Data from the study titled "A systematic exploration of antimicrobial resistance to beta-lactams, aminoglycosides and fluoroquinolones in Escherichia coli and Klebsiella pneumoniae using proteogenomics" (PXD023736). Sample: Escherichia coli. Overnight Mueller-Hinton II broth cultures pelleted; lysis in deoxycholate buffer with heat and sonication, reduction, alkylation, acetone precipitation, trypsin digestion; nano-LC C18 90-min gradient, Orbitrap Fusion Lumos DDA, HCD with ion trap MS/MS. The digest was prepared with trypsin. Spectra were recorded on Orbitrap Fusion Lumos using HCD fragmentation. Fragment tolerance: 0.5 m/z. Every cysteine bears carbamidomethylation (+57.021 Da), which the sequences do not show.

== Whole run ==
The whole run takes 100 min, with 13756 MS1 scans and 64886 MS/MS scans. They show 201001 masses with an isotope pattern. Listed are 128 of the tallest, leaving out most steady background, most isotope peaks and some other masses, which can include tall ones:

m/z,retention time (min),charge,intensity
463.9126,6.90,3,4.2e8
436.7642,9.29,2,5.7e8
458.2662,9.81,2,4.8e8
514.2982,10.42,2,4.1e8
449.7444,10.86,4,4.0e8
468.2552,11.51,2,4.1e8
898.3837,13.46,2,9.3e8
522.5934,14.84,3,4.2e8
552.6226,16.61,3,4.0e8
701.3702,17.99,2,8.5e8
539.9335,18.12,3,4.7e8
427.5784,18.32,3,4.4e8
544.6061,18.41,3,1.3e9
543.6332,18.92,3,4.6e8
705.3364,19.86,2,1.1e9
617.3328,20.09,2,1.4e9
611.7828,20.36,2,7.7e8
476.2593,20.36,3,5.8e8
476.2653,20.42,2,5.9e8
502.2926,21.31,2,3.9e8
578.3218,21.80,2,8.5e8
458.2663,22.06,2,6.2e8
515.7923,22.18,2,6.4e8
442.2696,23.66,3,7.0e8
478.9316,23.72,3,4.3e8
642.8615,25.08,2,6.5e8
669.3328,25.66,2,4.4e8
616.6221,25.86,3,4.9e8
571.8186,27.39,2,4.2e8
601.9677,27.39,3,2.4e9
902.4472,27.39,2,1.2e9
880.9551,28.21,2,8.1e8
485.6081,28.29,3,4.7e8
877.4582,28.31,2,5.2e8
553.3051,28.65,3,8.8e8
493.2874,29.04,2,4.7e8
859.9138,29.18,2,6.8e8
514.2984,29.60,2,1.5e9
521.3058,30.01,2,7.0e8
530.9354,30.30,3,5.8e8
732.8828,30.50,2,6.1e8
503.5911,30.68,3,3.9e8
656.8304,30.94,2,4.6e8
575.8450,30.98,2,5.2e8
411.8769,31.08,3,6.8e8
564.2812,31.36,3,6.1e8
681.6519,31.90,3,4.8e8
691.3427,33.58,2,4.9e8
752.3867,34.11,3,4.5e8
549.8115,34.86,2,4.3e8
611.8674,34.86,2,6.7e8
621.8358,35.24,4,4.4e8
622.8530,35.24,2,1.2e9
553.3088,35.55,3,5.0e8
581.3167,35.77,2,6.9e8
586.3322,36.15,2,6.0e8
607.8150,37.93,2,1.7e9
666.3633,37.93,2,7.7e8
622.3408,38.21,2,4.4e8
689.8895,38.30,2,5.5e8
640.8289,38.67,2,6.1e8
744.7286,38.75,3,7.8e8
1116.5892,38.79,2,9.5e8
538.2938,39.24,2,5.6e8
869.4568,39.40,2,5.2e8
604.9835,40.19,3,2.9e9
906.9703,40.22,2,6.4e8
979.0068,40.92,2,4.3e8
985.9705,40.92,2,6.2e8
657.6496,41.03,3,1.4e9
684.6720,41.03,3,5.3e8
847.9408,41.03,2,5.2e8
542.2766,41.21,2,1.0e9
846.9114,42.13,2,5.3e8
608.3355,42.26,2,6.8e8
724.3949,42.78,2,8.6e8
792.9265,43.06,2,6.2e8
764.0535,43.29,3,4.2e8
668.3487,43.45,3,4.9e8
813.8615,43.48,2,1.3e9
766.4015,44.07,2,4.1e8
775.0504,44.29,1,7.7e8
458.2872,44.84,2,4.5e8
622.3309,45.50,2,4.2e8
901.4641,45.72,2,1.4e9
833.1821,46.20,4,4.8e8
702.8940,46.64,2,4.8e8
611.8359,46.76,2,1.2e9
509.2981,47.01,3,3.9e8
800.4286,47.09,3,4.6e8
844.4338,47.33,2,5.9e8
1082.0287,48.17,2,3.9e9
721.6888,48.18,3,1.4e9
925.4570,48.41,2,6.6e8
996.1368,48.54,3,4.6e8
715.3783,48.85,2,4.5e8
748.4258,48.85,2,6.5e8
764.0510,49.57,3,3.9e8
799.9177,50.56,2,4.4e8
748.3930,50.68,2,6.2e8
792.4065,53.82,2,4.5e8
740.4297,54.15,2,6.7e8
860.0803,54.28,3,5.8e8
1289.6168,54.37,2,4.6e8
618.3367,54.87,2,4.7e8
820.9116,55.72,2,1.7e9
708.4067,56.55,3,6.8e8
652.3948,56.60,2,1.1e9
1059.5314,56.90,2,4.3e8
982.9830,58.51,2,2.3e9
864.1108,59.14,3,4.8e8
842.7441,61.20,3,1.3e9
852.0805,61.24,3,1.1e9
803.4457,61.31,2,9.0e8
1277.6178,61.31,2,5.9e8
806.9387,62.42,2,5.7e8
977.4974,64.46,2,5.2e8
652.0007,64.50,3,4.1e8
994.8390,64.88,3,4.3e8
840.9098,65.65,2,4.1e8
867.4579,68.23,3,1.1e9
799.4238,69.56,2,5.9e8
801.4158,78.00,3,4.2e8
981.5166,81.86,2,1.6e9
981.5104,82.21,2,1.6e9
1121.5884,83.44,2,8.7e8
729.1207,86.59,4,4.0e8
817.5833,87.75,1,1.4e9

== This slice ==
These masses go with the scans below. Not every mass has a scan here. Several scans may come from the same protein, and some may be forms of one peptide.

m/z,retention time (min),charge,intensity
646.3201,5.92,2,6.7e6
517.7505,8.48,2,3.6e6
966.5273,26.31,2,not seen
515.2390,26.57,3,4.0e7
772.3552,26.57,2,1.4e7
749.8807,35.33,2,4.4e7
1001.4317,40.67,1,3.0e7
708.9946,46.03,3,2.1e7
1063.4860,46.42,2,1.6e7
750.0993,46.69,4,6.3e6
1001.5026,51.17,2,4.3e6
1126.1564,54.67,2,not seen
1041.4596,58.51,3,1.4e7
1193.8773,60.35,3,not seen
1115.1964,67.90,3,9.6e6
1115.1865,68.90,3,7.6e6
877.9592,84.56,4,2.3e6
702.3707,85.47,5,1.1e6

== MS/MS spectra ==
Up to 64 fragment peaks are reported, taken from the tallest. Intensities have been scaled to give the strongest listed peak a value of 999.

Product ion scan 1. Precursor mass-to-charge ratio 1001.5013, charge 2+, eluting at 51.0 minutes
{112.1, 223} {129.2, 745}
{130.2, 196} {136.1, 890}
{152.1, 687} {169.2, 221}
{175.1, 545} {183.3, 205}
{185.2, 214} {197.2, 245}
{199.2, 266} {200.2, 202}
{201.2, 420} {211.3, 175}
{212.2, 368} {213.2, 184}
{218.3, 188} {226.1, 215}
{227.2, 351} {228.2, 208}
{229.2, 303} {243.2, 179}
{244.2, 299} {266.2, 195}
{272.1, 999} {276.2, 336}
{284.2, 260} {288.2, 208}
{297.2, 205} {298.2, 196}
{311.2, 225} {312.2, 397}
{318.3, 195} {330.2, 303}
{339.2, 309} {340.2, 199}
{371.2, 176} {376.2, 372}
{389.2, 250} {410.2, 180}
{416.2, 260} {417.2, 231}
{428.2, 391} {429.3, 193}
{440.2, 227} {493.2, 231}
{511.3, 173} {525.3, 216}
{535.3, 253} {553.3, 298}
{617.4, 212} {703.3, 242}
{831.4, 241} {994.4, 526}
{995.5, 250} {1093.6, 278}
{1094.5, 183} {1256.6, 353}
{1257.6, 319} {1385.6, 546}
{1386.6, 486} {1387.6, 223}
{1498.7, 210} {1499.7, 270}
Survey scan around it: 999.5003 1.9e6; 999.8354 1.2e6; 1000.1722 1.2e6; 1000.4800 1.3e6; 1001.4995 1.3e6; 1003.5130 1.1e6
Assignment: DLM(+15.99)KIEYVYQSAEQLR
Certainty: 99%
Peak annotations: Imm-Y = 136.1, y1 = 175.1, a2 = 201.2, b2 = 229.2, y2 = 288.2, b3 = 376.2, y3 = 416.2, b5 = 617.4, y6 = 703.3, y7 = 831.4, y8 = 994.4, y8 isotope = 995.5, y9 = 1093.6, y9 isotope = 1094.5, y10 = 1256.6, y10 isotope = 1257.6, y11 = 1385.6, y12 = 1498.7

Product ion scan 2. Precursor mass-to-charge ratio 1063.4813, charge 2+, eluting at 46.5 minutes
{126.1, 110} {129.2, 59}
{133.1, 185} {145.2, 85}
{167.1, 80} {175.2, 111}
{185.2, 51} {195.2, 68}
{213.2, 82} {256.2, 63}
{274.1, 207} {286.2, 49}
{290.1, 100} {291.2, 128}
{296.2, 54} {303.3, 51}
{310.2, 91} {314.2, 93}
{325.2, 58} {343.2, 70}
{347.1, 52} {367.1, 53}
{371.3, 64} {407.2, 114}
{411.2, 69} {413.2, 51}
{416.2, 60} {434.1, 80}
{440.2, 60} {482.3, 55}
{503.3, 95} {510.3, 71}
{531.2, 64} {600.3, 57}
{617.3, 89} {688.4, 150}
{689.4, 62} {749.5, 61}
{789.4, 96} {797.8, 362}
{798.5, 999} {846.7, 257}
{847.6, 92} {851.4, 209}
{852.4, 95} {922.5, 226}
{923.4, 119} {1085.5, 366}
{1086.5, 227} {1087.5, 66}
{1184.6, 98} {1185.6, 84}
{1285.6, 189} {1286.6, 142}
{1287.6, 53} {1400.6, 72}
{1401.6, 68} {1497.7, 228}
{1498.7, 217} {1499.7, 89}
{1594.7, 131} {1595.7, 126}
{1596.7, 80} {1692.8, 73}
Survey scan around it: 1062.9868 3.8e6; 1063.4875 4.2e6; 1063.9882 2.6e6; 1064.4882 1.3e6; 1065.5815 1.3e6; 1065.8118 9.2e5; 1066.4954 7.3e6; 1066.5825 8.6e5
Assignment: SGECPPPDTVYAYANSLQR isolated at M+1
Certainty: 80%
Peak annotations: b2 = 145.2, y1 = 175.2, b3-H2O = 256.2, b3 = 274.1, y2-NH3 = 286.2, y2 = 303.3, y3 = 416.2, b4 = 434.1, y4 = 503.3, b5 = 531.2, y5 = 617.3, y6 = 688.4, y6 isotope = 689.4, y13 2+ = 749.5, y14 2+ = 797.8, y15 2+ = 846.7, y7 = 851.4, y7 isotope = 852.4, y8 = 922.5, y8 isotope = 923.4, y9 = 1085.5, y9 isotope = 1086.5, y10 = 1184.6, y10 isotope = 1185.6, y11 = 1285.6, y11 isotope = 1286.6, y12 = 1400.6, y12 isotope = 1401.6, y13 = 1497.7, y13 isotope = 1498.7, y14 = 1594.7, y14 isotope = 1595.7, b16-NH3 = 1692.8

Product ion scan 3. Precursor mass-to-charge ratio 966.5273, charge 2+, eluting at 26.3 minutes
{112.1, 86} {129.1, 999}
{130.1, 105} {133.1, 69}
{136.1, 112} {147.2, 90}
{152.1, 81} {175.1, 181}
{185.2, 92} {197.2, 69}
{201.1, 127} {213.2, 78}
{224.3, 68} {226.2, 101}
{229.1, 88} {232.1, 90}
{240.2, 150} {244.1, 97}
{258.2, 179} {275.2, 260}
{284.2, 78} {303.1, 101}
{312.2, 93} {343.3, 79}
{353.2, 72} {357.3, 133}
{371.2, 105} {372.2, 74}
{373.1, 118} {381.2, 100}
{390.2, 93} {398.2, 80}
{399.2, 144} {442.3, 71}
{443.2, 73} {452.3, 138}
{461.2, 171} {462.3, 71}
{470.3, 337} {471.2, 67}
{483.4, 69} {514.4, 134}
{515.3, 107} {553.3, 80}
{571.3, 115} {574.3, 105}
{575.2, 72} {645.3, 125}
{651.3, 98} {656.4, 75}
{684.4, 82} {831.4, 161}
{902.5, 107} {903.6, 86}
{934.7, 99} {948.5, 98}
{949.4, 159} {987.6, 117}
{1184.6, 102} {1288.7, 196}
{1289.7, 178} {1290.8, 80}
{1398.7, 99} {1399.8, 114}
Assignment: VEKITLNM(+15.99)GVGEAIADKK
Certainty: 99%
Peak annotations: y1-H2O = 129.1, y1 = 147.2, a2 = 201.1, b2 = 229.1, y2-NH3 = 258.2, y2 = 275.2, b3 = 357.3, y3-NH3 = 373.1, y3 = 390.2, a4 = 442.3, y4-H2O = 443.2, b4-H2O = 452.3, y4 = 461.2, y4 isotope = 462.3, b4 = 470.3, b4 isotope = 471.2, b5-H2O = 553.3, b5 = 571.3, y5 = 574.3, y6 = 645.3, a6 = 656.4, b6 = 684.4, y8 = 831.4, y10 = 987.6

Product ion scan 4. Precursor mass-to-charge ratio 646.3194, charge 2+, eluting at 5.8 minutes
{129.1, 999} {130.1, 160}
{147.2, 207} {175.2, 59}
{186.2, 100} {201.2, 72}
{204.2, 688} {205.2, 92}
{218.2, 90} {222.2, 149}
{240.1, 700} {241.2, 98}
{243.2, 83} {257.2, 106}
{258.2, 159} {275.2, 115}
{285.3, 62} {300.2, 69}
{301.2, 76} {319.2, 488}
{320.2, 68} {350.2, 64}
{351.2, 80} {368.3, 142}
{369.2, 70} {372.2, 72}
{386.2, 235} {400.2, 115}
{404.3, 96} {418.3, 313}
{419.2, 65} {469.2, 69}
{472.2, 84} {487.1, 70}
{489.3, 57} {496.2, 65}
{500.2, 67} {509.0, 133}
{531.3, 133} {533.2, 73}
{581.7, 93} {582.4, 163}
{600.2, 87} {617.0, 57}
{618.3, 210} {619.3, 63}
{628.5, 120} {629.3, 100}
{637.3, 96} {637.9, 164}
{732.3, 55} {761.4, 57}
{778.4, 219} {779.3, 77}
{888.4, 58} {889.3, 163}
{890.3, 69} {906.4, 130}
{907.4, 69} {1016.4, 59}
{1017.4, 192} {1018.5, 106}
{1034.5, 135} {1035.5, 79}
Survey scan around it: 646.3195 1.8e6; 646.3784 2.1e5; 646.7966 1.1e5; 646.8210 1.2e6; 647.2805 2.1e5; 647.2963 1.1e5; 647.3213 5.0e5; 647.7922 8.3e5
Assignment: EKQQCSLVDGK
Certainty: 99%
Peak annotations: y1-H2O = 129.1, y1 = 147.2, y2-H2O = 186.2, y2 = 204.2, b2-H2O = 240.1, y5-H2O 2+ = 257.2, b2 = 258.2, y3-H2O = 301.2, y3 = 319.2, b3-H2O = 368.3, b3 = 386.2, y4-H2O = 400.2, y4 = 418.3, y4 isotope = 419.2, b4-H2O = 496.2, y5 = 531.3, y6 = 618.3, y6 isotope = 619.3, precursor-H2O 2+ = 637.3, y7 = 778.4, y7 isotope = 779.3, y8-H2O = 888.4, y8 = 906.4, y8 isotope = 907.4, y9 = 1034.5, y9 isotope = 1035.5

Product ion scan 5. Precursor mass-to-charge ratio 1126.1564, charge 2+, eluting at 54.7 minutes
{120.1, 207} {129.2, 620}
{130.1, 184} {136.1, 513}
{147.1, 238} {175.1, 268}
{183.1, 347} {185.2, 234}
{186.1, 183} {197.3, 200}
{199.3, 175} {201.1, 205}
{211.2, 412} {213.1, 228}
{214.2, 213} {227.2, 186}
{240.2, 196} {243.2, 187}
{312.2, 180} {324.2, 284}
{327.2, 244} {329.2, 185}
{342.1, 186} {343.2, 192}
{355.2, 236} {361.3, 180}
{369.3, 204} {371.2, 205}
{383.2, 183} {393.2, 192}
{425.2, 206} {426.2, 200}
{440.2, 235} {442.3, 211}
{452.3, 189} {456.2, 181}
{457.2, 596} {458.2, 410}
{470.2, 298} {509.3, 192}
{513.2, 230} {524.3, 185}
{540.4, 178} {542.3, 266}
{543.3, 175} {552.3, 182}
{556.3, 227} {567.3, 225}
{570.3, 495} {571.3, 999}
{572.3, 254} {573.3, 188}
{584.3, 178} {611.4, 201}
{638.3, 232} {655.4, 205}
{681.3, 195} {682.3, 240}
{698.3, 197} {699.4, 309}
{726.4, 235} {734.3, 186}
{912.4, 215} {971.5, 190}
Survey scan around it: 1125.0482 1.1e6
Assignment: KLLDNAAADLAAISGQKPLITK
Certainty: 99%
Peak annotations: y1-H2O = 129.2, y1 = 147.1, a3 = 327.2, y3-H2O = 343.2, b3 = 355.2, y3 = 361.3, a4 = 442.3, b4-H2O = 452.3, b4 = 470.2, a5 = 556.3, b5-NH3 = 567.3, y5 = 571.3, y5 isotope = 572.3, b5 = 584.3, b6-NH3 = 638.3, b6 = 655.4, a7 = 698.3, y6 = 699.4, b7 = 726.4, b9 = 912.4, y9 = 971.5

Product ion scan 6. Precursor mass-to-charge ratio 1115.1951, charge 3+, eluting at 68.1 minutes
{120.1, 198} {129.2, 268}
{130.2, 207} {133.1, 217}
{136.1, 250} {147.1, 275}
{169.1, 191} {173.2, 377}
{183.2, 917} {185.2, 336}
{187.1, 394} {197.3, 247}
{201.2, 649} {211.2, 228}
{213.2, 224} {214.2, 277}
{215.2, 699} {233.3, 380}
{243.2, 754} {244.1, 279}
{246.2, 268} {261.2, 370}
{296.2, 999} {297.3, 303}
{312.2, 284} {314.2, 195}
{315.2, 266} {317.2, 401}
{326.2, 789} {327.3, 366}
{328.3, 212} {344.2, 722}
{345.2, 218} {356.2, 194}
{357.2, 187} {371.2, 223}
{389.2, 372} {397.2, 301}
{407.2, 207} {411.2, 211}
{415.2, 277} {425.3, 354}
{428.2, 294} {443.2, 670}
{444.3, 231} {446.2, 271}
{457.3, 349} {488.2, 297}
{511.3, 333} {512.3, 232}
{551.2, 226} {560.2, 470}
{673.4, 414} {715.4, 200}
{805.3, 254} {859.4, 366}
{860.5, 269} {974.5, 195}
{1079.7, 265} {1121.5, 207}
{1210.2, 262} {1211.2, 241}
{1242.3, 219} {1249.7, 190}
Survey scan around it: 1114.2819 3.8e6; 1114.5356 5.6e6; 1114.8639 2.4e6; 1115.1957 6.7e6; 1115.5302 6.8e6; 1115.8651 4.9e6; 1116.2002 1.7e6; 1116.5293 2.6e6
Assignment: VTLELSGCPIDADGFCPM(+15.99)DKFDSVLNEAVK
Certainty: 99%
Peak annotations: Imm-F = 120.1, y1 = 147.1, a2 = 173.2, b2 = 201.2, y2 = 246.2, b3-H2O = 296.2, b3 = 314.2, y3 = 317.2, a4 = 415.2, y4-H2O = 428.2, b4 = 443.2, b4 isotope = 444.3, y4 = 446.2, y5 = 560.2, y6 = 673.4, y8 = 859.4, y9 = 974.5, y10 = 1121.5, y11 = 1249.7

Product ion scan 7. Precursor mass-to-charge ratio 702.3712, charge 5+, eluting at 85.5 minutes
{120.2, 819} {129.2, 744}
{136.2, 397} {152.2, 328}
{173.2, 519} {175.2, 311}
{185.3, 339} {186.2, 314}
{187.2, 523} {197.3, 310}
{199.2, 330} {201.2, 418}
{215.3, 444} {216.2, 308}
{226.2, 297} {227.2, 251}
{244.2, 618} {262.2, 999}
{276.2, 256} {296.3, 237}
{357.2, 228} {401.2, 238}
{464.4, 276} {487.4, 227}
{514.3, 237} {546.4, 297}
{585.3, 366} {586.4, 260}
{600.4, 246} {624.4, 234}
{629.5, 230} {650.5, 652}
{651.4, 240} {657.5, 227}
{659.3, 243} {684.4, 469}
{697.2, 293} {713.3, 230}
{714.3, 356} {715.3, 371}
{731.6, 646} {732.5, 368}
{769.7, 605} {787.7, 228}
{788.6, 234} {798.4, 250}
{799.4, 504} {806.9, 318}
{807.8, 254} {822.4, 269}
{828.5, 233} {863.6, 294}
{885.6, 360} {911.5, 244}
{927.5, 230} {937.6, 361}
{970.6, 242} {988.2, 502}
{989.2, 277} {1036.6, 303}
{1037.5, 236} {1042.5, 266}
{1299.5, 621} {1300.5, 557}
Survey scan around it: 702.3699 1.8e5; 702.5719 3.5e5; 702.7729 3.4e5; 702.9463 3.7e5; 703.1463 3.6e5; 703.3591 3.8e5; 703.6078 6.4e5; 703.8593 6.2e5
Assignment: ITVLVGHDSNIASLLTALDFKPYQLHDQNER
Certainty: 90%
Peak annotations: Imm-F = 120.2, Imm-Y = 136.2, y1 = 175.2, a2 = 187.2, b2 = 215.3, b3-H2O = 296.3, y3-NH3 = 401.2, y4 = 546.4, y10 2+ = 650.5, y16 3+ = 659.3, b22 3+ = 769.7, y6 = 798.4, y7 = 911.5, y15 2+ = 937.6, y16 2+ = 988.2, b10 = 1036.6, b10 isotope = 1037.5, y10 = 1299.5, y10 isotope = 1300.5

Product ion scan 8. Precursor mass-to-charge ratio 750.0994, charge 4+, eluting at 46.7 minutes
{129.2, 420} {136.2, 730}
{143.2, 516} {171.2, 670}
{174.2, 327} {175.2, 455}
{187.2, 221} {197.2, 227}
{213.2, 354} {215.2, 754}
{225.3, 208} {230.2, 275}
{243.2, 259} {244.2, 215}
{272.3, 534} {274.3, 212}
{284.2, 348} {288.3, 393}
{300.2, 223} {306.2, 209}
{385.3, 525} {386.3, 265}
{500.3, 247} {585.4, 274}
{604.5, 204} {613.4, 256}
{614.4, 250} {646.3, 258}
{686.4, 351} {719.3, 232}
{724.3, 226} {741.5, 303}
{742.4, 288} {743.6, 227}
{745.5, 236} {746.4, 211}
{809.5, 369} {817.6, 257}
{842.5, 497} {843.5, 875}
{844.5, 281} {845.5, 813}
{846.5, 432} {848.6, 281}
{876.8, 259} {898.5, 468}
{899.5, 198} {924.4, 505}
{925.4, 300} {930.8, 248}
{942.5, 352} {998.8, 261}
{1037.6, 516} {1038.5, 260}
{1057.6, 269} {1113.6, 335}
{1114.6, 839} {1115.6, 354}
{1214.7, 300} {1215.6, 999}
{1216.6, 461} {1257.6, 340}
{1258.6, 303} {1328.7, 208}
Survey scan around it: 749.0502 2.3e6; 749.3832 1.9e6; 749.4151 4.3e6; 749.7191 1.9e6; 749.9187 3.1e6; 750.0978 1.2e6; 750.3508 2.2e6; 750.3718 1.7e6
Assignment: DW(+3.99)SGSYETAHYM(+15.99)LGTAAGPHPYPTIVR
Certainty: 40%
Peak annotations: Imm-Y = 136.2, y1 = 175.2, b3 2+ = 197.2, y2 = 274.3, b2 = 306.2, y5 = 585.4, y11 2+ = 604.5, y14 2+ = 719.3, y7 = 845.5, y7 isotope = 846.5, y25 3+ = 898.5, y17 2+ = 930.8, y18 2+ = 998.8

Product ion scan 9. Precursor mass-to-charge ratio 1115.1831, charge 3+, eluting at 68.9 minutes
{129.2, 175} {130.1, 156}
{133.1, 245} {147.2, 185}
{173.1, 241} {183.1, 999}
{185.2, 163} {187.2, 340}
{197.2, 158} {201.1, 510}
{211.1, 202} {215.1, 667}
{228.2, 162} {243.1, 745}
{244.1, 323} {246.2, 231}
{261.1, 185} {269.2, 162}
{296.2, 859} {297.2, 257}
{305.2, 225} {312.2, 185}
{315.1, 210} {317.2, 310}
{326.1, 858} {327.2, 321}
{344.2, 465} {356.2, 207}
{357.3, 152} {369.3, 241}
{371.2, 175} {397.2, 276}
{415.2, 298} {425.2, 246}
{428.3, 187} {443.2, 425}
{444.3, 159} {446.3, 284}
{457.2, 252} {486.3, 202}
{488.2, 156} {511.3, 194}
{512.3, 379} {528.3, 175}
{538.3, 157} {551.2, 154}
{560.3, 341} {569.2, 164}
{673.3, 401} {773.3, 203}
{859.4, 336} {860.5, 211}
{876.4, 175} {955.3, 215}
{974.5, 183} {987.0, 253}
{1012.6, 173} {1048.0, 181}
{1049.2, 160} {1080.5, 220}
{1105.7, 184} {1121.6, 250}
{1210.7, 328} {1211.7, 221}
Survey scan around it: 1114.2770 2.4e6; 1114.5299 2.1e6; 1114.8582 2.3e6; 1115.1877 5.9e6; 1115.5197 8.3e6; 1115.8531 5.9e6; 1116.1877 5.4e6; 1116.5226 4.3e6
Same precursor as scan 6. The peaks in common include scan 6's y2, y3, y4, y5, y6, y8, y9 and y10.
Assignment: VTLELSGCPIDADGFCPM(+15.99)DKFDSVLNEAVK
Certainty: 90%
Peak annotations: y1 = 147.2, a2 = 173.1, b2-H2O = 183.1, b2 = 201.1, y2 = 246.2, b3-H2O = 296.2, y3 = 317.2, a4 = 415.2, b4-H2O = 425.2, y4-H2O = 428.3, b4 = 443.2, b4 isotope = 444.3, y4 = 446.3, b5-H2O = 538.3, y5 = 560.3, y6 = 673.3, y8 = 859.4, y9 = 974.5, y17 2+ = 987.0, b19 2+ = 1048.0, y10 = 1121.6

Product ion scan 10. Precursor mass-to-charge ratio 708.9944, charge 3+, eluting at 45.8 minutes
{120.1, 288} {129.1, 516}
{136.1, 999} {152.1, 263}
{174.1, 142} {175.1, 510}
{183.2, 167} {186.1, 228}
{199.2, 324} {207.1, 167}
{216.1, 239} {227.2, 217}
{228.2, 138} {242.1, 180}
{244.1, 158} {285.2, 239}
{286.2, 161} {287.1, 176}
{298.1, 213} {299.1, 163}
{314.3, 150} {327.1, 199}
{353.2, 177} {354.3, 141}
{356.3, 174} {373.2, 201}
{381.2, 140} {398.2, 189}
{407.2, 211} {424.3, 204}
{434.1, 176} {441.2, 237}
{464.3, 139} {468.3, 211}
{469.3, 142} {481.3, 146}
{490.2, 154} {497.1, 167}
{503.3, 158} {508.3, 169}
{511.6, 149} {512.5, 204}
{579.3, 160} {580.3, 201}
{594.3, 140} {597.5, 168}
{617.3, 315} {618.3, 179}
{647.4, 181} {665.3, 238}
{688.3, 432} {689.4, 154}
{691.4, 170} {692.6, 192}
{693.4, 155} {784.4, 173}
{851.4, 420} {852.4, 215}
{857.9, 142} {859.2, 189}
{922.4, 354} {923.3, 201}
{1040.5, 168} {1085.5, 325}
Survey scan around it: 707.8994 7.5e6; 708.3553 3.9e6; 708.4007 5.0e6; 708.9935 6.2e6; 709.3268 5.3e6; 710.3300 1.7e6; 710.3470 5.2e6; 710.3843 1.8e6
Assignment: SGECPPPDTVYAYANSLQR
Certainty: 99%
Peak annotations: Imm-Y = 136.1, y2 2+ = 152.1, y1 = 175.1, y3-H2O = 398.2, b4 = 434.1, y4 = 503.3, y5 = 617.3, y6 = 688.3, y6 isotope = 689.4, y7 = 851.4, y7 isotope = 852.4, y8 = 922.4, b10 = 1040.5, y9 = 1085.5

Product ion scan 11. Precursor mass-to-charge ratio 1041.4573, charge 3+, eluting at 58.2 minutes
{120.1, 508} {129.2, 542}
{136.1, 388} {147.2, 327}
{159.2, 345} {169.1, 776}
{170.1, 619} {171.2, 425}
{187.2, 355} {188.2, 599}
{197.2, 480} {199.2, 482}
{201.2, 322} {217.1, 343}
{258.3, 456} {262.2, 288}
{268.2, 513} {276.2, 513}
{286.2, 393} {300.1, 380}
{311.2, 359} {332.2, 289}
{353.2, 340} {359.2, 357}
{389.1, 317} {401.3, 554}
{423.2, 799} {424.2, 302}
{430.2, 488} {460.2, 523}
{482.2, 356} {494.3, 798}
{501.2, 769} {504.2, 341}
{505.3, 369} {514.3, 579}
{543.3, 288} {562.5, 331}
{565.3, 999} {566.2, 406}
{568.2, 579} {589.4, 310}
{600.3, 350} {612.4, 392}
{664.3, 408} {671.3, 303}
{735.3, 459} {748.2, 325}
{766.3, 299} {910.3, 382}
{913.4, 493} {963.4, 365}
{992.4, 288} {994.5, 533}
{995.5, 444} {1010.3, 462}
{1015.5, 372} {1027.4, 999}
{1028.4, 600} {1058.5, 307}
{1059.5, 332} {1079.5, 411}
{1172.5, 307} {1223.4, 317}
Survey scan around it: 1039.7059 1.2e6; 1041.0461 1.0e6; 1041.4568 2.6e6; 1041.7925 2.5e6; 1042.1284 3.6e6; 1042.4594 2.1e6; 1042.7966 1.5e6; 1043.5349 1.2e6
Assignment: M(+31.99)GTMDPTFNPVITDDSAAFSEQAVAAM(+15.99)EK
Certainty: 50%
Other possibilities: MGTM(+31.99)DPTFNPVITDDSAAFSEQAVAAM(+15.99)EK (40%)
Too few site-determining ions to place the modification firmly.
Peak annotations (top candidate): Imm-F = 120.1, y1 = 147.2, y2 = 276.2, y3 = 423.2, y3 isotope = 424.2, y4 = 494.3, y5 = 565.3, y5 isotope = 566.2, b5 = 568.2, y6 = 664.3, y7 = 735.3, b7 = 766.3, b8 or b17 2+ = 913.4, y9 = 992.4, b9 = 1027.4, b9 isotope = 1028.4, y10 = 1079.5, b11 = 1223.4

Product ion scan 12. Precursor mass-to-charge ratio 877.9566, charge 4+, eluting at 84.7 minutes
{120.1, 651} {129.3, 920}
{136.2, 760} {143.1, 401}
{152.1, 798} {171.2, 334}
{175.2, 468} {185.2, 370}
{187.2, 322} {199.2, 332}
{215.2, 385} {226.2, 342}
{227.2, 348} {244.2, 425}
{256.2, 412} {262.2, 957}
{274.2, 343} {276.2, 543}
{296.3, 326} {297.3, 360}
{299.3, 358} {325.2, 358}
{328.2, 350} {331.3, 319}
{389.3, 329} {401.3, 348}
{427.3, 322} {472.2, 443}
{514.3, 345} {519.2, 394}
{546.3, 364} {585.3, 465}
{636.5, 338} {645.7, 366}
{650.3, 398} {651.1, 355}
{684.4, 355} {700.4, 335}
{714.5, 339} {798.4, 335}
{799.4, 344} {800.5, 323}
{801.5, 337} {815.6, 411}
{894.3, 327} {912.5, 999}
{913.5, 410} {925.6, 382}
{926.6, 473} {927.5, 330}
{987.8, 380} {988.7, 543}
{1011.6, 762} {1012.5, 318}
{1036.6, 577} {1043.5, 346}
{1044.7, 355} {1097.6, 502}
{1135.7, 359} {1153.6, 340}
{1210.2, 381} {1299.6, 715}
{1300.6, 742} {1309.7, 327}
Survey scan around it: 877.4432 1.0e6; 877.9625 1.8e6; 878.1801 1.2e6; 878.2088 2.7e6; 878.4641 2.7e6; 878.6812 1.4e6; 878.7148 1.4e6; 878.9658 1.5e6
Assignment: ITVLVGHDSNIASLLTALDFKPYQLHDQNER isolated at M+1
Certainty: 45%
Other possibilities: ITVLVGHDSN(+0.98)IASLLTALDFKPYQLHDQNER (25%); ITVLVGHDSNIASLLTALDFKPYQLHDQN(+0.98)ER (5%); ITVLVGHDSNIASLLTALDFKPYQ(+0.98)LHDQNER (5%)
Peak annotations (top candidate): Imm-F = 120.1, Imm-Y = 136.2, y1 = 175.2, a2 = 187.2, b2 = 215.2, b4 = 427.3, y4 = 546.3, y6 = 798.4, b10 = 1036.6, y17 2+ = 1044.7, b22 2+ = 1153.6, y10 = 1299.6

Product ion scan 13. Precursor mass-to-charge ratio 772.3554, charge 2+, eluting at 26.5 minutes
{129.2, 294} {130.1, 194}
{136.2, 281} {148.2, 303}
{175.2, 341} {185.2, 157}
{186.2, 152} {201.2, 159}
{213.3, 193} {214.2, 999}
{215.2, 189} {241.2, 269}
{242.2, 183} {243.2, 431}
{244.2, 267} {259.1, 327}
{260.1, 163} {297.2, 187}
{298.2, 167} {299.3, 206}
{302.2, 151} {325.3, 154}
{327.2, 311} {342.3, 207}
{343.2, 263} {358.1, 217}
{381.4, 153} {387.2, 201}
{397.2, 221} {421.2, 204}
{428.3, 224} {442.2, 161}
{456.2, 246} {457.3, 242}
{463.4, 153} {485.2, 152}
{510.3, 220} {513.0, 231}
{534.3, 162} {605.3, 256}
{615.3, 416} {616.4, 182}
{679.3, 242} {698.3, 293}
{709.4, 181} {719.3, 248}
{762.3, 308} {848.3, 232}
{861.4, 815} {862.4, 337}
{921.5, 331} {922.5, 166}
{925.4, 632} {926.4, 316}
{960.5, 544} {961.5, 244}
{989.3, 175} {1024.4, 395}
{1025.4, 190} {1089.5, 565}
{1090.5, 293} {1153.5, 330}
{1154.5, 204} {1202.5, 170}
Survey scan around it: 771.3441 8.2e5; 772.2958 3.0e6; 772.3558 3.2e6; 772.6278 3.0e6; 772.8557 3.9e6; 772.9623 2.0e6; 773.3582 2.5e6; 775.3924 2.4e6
Assignment: GGVLEVYM(+15.99)GHYM(+15.99)R
Certainty: 90%
Peak annotations: Imm-Y = 136.2, y1 = 175.2, b3 = 214.2, a4 = 299.3, b4 = 327.2, a5 = 428.3, b5 = 456.2, y3 = 485.2, y4-NH3 = 605.3, y5 = 679.3, y7 = 989.3

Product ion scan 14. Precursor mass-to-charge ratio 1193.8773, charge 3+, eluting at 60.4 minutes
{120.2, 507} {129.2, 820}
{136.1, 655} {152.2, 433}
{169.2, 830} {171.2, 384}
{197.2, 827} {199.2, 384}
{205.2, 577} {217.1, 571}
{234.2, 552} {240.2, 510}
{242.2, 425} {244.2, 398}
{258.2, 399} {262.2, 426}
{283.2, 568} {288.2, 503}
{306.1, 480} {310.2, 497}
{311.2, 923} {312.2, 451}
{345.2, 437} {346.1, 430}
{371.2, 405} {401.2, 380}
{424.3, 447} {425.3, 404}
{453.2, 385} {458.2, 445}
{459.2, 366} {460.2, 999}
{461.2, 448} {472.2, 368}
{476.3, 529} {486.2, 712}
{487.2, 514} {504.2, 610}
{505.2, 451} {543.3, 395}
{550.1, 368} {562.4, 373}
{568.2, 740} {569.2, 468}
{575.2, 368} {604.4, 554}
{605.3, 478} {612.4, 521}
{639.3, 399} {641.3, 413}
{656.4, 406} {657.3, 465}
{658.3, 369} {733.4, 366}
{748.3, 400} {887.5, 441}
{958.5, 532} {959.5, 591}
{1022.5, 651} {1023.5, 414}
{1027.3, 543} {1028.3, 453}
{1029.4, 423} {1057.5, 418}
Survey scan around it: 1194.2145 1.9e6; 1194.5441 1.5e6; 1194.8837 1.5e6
Assignment: M(+31.99)GTMDPTFNPVITDDSAAFSEQAVAAM(+15.99)EKELSK
Certainty: 20%
Other possibilities: MGTM(+31.99)DPTFNPVITDDSAAFSEQAVAAM(+15.99)EKELSK (15%)
Too few site-determining ions to place the modification firmly.
Peak annotations (top candidate): Imm-F = 120.2, a1 = 136.1, y2 = 234.2, b4 = 453.2, y4 = 476.3, b5 = 568.2, y5 = 604.4, y6 = 733.4, y9 or b19 2+ = 1022.5

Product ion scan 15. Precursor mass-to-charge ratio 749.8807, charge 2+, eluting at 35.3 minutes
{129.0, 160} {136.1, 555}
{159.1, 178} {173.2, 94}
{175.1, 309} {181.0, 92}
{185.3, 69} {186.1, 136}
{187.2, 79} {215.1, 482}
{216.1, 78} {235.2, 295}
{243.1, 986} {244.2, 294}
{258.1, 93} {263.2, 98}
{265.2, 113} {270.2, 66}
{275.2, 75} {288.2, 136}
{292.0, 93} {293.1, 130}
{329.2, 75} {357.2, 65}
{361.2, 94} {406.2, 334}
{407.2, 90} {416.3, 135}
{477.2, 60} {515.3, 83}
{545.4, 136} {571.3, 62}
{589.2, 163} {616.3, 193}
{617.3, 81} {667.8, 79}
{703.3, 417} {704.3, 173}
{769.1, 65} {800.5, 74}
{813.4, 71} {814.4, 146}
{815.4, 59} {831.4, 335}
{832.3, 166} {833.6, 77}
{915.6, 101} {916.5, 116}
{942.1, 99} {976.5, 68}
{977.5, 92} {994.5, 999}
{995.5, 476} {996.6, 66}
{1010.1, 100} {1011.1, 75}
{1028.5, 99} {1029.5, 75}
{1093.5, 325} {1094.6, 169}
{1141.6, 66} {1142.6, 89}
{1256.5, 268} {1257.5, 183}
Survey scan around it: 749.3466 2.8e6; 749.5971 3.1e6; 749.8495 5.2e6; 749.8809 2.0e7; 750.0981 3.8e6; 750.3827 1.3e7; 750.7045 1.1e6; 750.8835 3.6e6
Relative to scan 1, the neutral mass is about 503.24 Da lighter. The peaks in common include that scan's y1, y2, y3, y6, y7, y8, y9 and y10.
Assignment: IEYVYQSAEQLR
Certainty: 99%
Peak annotations: Imm-Y = 136.1, y1 = 175.1, a2 = 215.1, b2 = 243.1, y2-H2O = 270.2, y2 = 288.2, b3 = 406.2, b3 isotope = 407.2, y3 = 416.3, a4 = 477.2, y4 = 545.4, y5 = 616.3, y5 isotope = 617.3, y6 = 703.3, y6 isotope = 704.3, y7-H2O = 813.4, y7-NH3 = 814.4, y7-NH3 isotope = 815.4, y7 = 831.4, y7 isotope = 832.3, y8-H2O = 976.5, y8-NH3 = 977.5, y8 = 994.5, y8 isotope = 995.5, y9 = 1093.5, y9 isotope = 1094.6, y10 = 1256.5, y10 isotope = 1257.5

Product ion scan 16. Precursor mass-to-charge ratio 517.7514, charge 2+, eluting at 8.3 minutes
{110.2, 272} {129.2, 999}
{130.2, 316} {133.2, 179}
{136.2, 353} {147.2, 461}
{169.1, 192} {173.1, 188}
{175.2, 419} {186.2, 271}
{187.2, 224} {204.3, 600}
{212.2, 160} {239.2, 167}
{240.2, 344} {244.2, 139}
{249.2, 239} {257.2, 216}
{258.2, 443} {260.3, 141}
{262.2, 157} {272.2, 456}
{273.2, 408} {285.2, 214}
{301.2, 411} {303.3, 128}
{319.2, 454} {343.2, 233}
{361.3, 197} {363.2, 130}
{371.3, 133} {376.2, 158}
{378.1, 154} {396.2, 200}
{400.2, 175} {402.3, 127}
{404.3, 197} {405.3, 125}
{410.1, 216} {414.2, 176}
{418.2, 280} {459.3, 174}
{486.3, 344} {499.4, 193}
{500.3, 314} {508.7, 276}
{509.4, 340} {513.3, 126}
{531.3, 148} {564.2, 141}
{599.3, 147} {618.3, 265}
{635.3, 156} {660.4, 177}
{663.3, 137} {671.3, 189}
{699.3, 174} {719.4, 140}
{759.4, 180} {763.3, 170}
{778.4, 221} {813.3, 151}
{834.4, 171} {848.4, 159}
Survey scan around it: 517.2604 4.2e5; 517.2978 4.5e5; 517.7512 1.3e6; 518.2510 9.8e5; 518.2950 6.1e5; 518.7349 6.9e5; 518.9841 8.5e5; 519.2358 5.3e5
Against scan 4, the neutral mass is about 257.14 Da lighter. Recurring here: that scan's y1, y2, y3, y4, y5, y6 and y7.
Assignment: QQCSLVDGK
Certainty: 99%
Peak annotations: y1-H2O = 129.2, y1 = 147.2, y2-H2O = 186.2, y2 = 204.3, b2-H2O = 239.2, b2-NH3 = 240.2, b2 = 257.2, y3 = 319.2, b3-NH3 or y4-H2O = 400.2, y4 = 418.2, y5-H2O = 513.3, y5 = 531.3, b5-H2O = 599.3, y6 = 618.3, b6-NH3 = 699.3, y7 = 778.4, b7-H2O = 813.3

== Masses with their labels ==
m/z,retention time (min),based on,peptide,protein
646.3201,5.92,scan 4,EKQQCSLVDGK,agp
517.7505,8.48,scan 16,QQCSLVDGK,agp
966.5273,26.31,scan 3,VEKITLNM(+15.99)GVGEAIADKK,rplE
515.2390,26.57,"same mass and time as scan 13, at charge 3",GGVLEVYM(+15.99)GHYM(+15.99)R,agp
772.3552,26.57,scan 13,GGVLEVYM(+15.99)GHYM(+15.99)R,agp
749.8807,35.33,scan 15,IEYVYQSAEQLR,agp
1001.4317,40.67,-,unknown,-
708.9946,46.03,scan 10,SGECPPPDTVYAYANSLQR,a variant or close relative of agp
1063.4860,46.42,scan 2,SGECPPPDTVYAYANSLQR isolated at M+1 (uncertain),"a variant or close relative of agp, if the peptide is right"
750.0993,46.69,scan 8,DW(+3.99)SGSYETAHYM(+15.99)LGTAAGPHPYPTIVR (only a guess),"trpB, if the peptide is right"
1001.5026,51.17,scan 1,DLM(+15.99)KIEYVYQSAEQLR,agp
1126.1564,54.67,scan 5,KLLDNAAADLAAISGQKPLITK,rplE
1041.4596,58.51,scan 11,M(+31.99)GTMDPTFNPVITDDSAAFSEQAVAAM(+15.99)EK (site uncertain),agp
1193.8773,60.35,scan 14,M(+31.99)GTMDPTFNPVITDDSAAFSEQAVAAM(+15.99)EKELSK (only a guess),"agp, if the peptide is right"
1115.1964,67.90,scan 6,VTLELSGCPIDADGFCPM(+15.99)DKFDSVLNEAVK,agp
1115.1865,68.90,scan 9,VTLELSGCPIDADGFCPM(+15.99)DKFDSVLNEAVK,agp
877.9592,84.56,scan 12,ITVLVGHDSNIASLLTALDFKPYQLHDQNER isolated at M+1 (only a guess),"agp, if the peptide is right"
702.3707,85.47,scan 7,ITVLVGHDSNIASLLTALDFKPYQLHDQNER,agp

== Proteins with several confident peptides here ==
- Scans 1, 4, 6, 7, 9, 10, 11, 13, 15 and 16: 9 peptides of Glucose-1-phosphatase (agp, P19926) or of its close relatives. Scans 2, 12 and 14 may belong here too.
- Scans 3 and 5: 2 peptides of Large ribosomal subunit protein uL5 (rplE, P62401). These scans cover residues 31-69 of its 179 residues.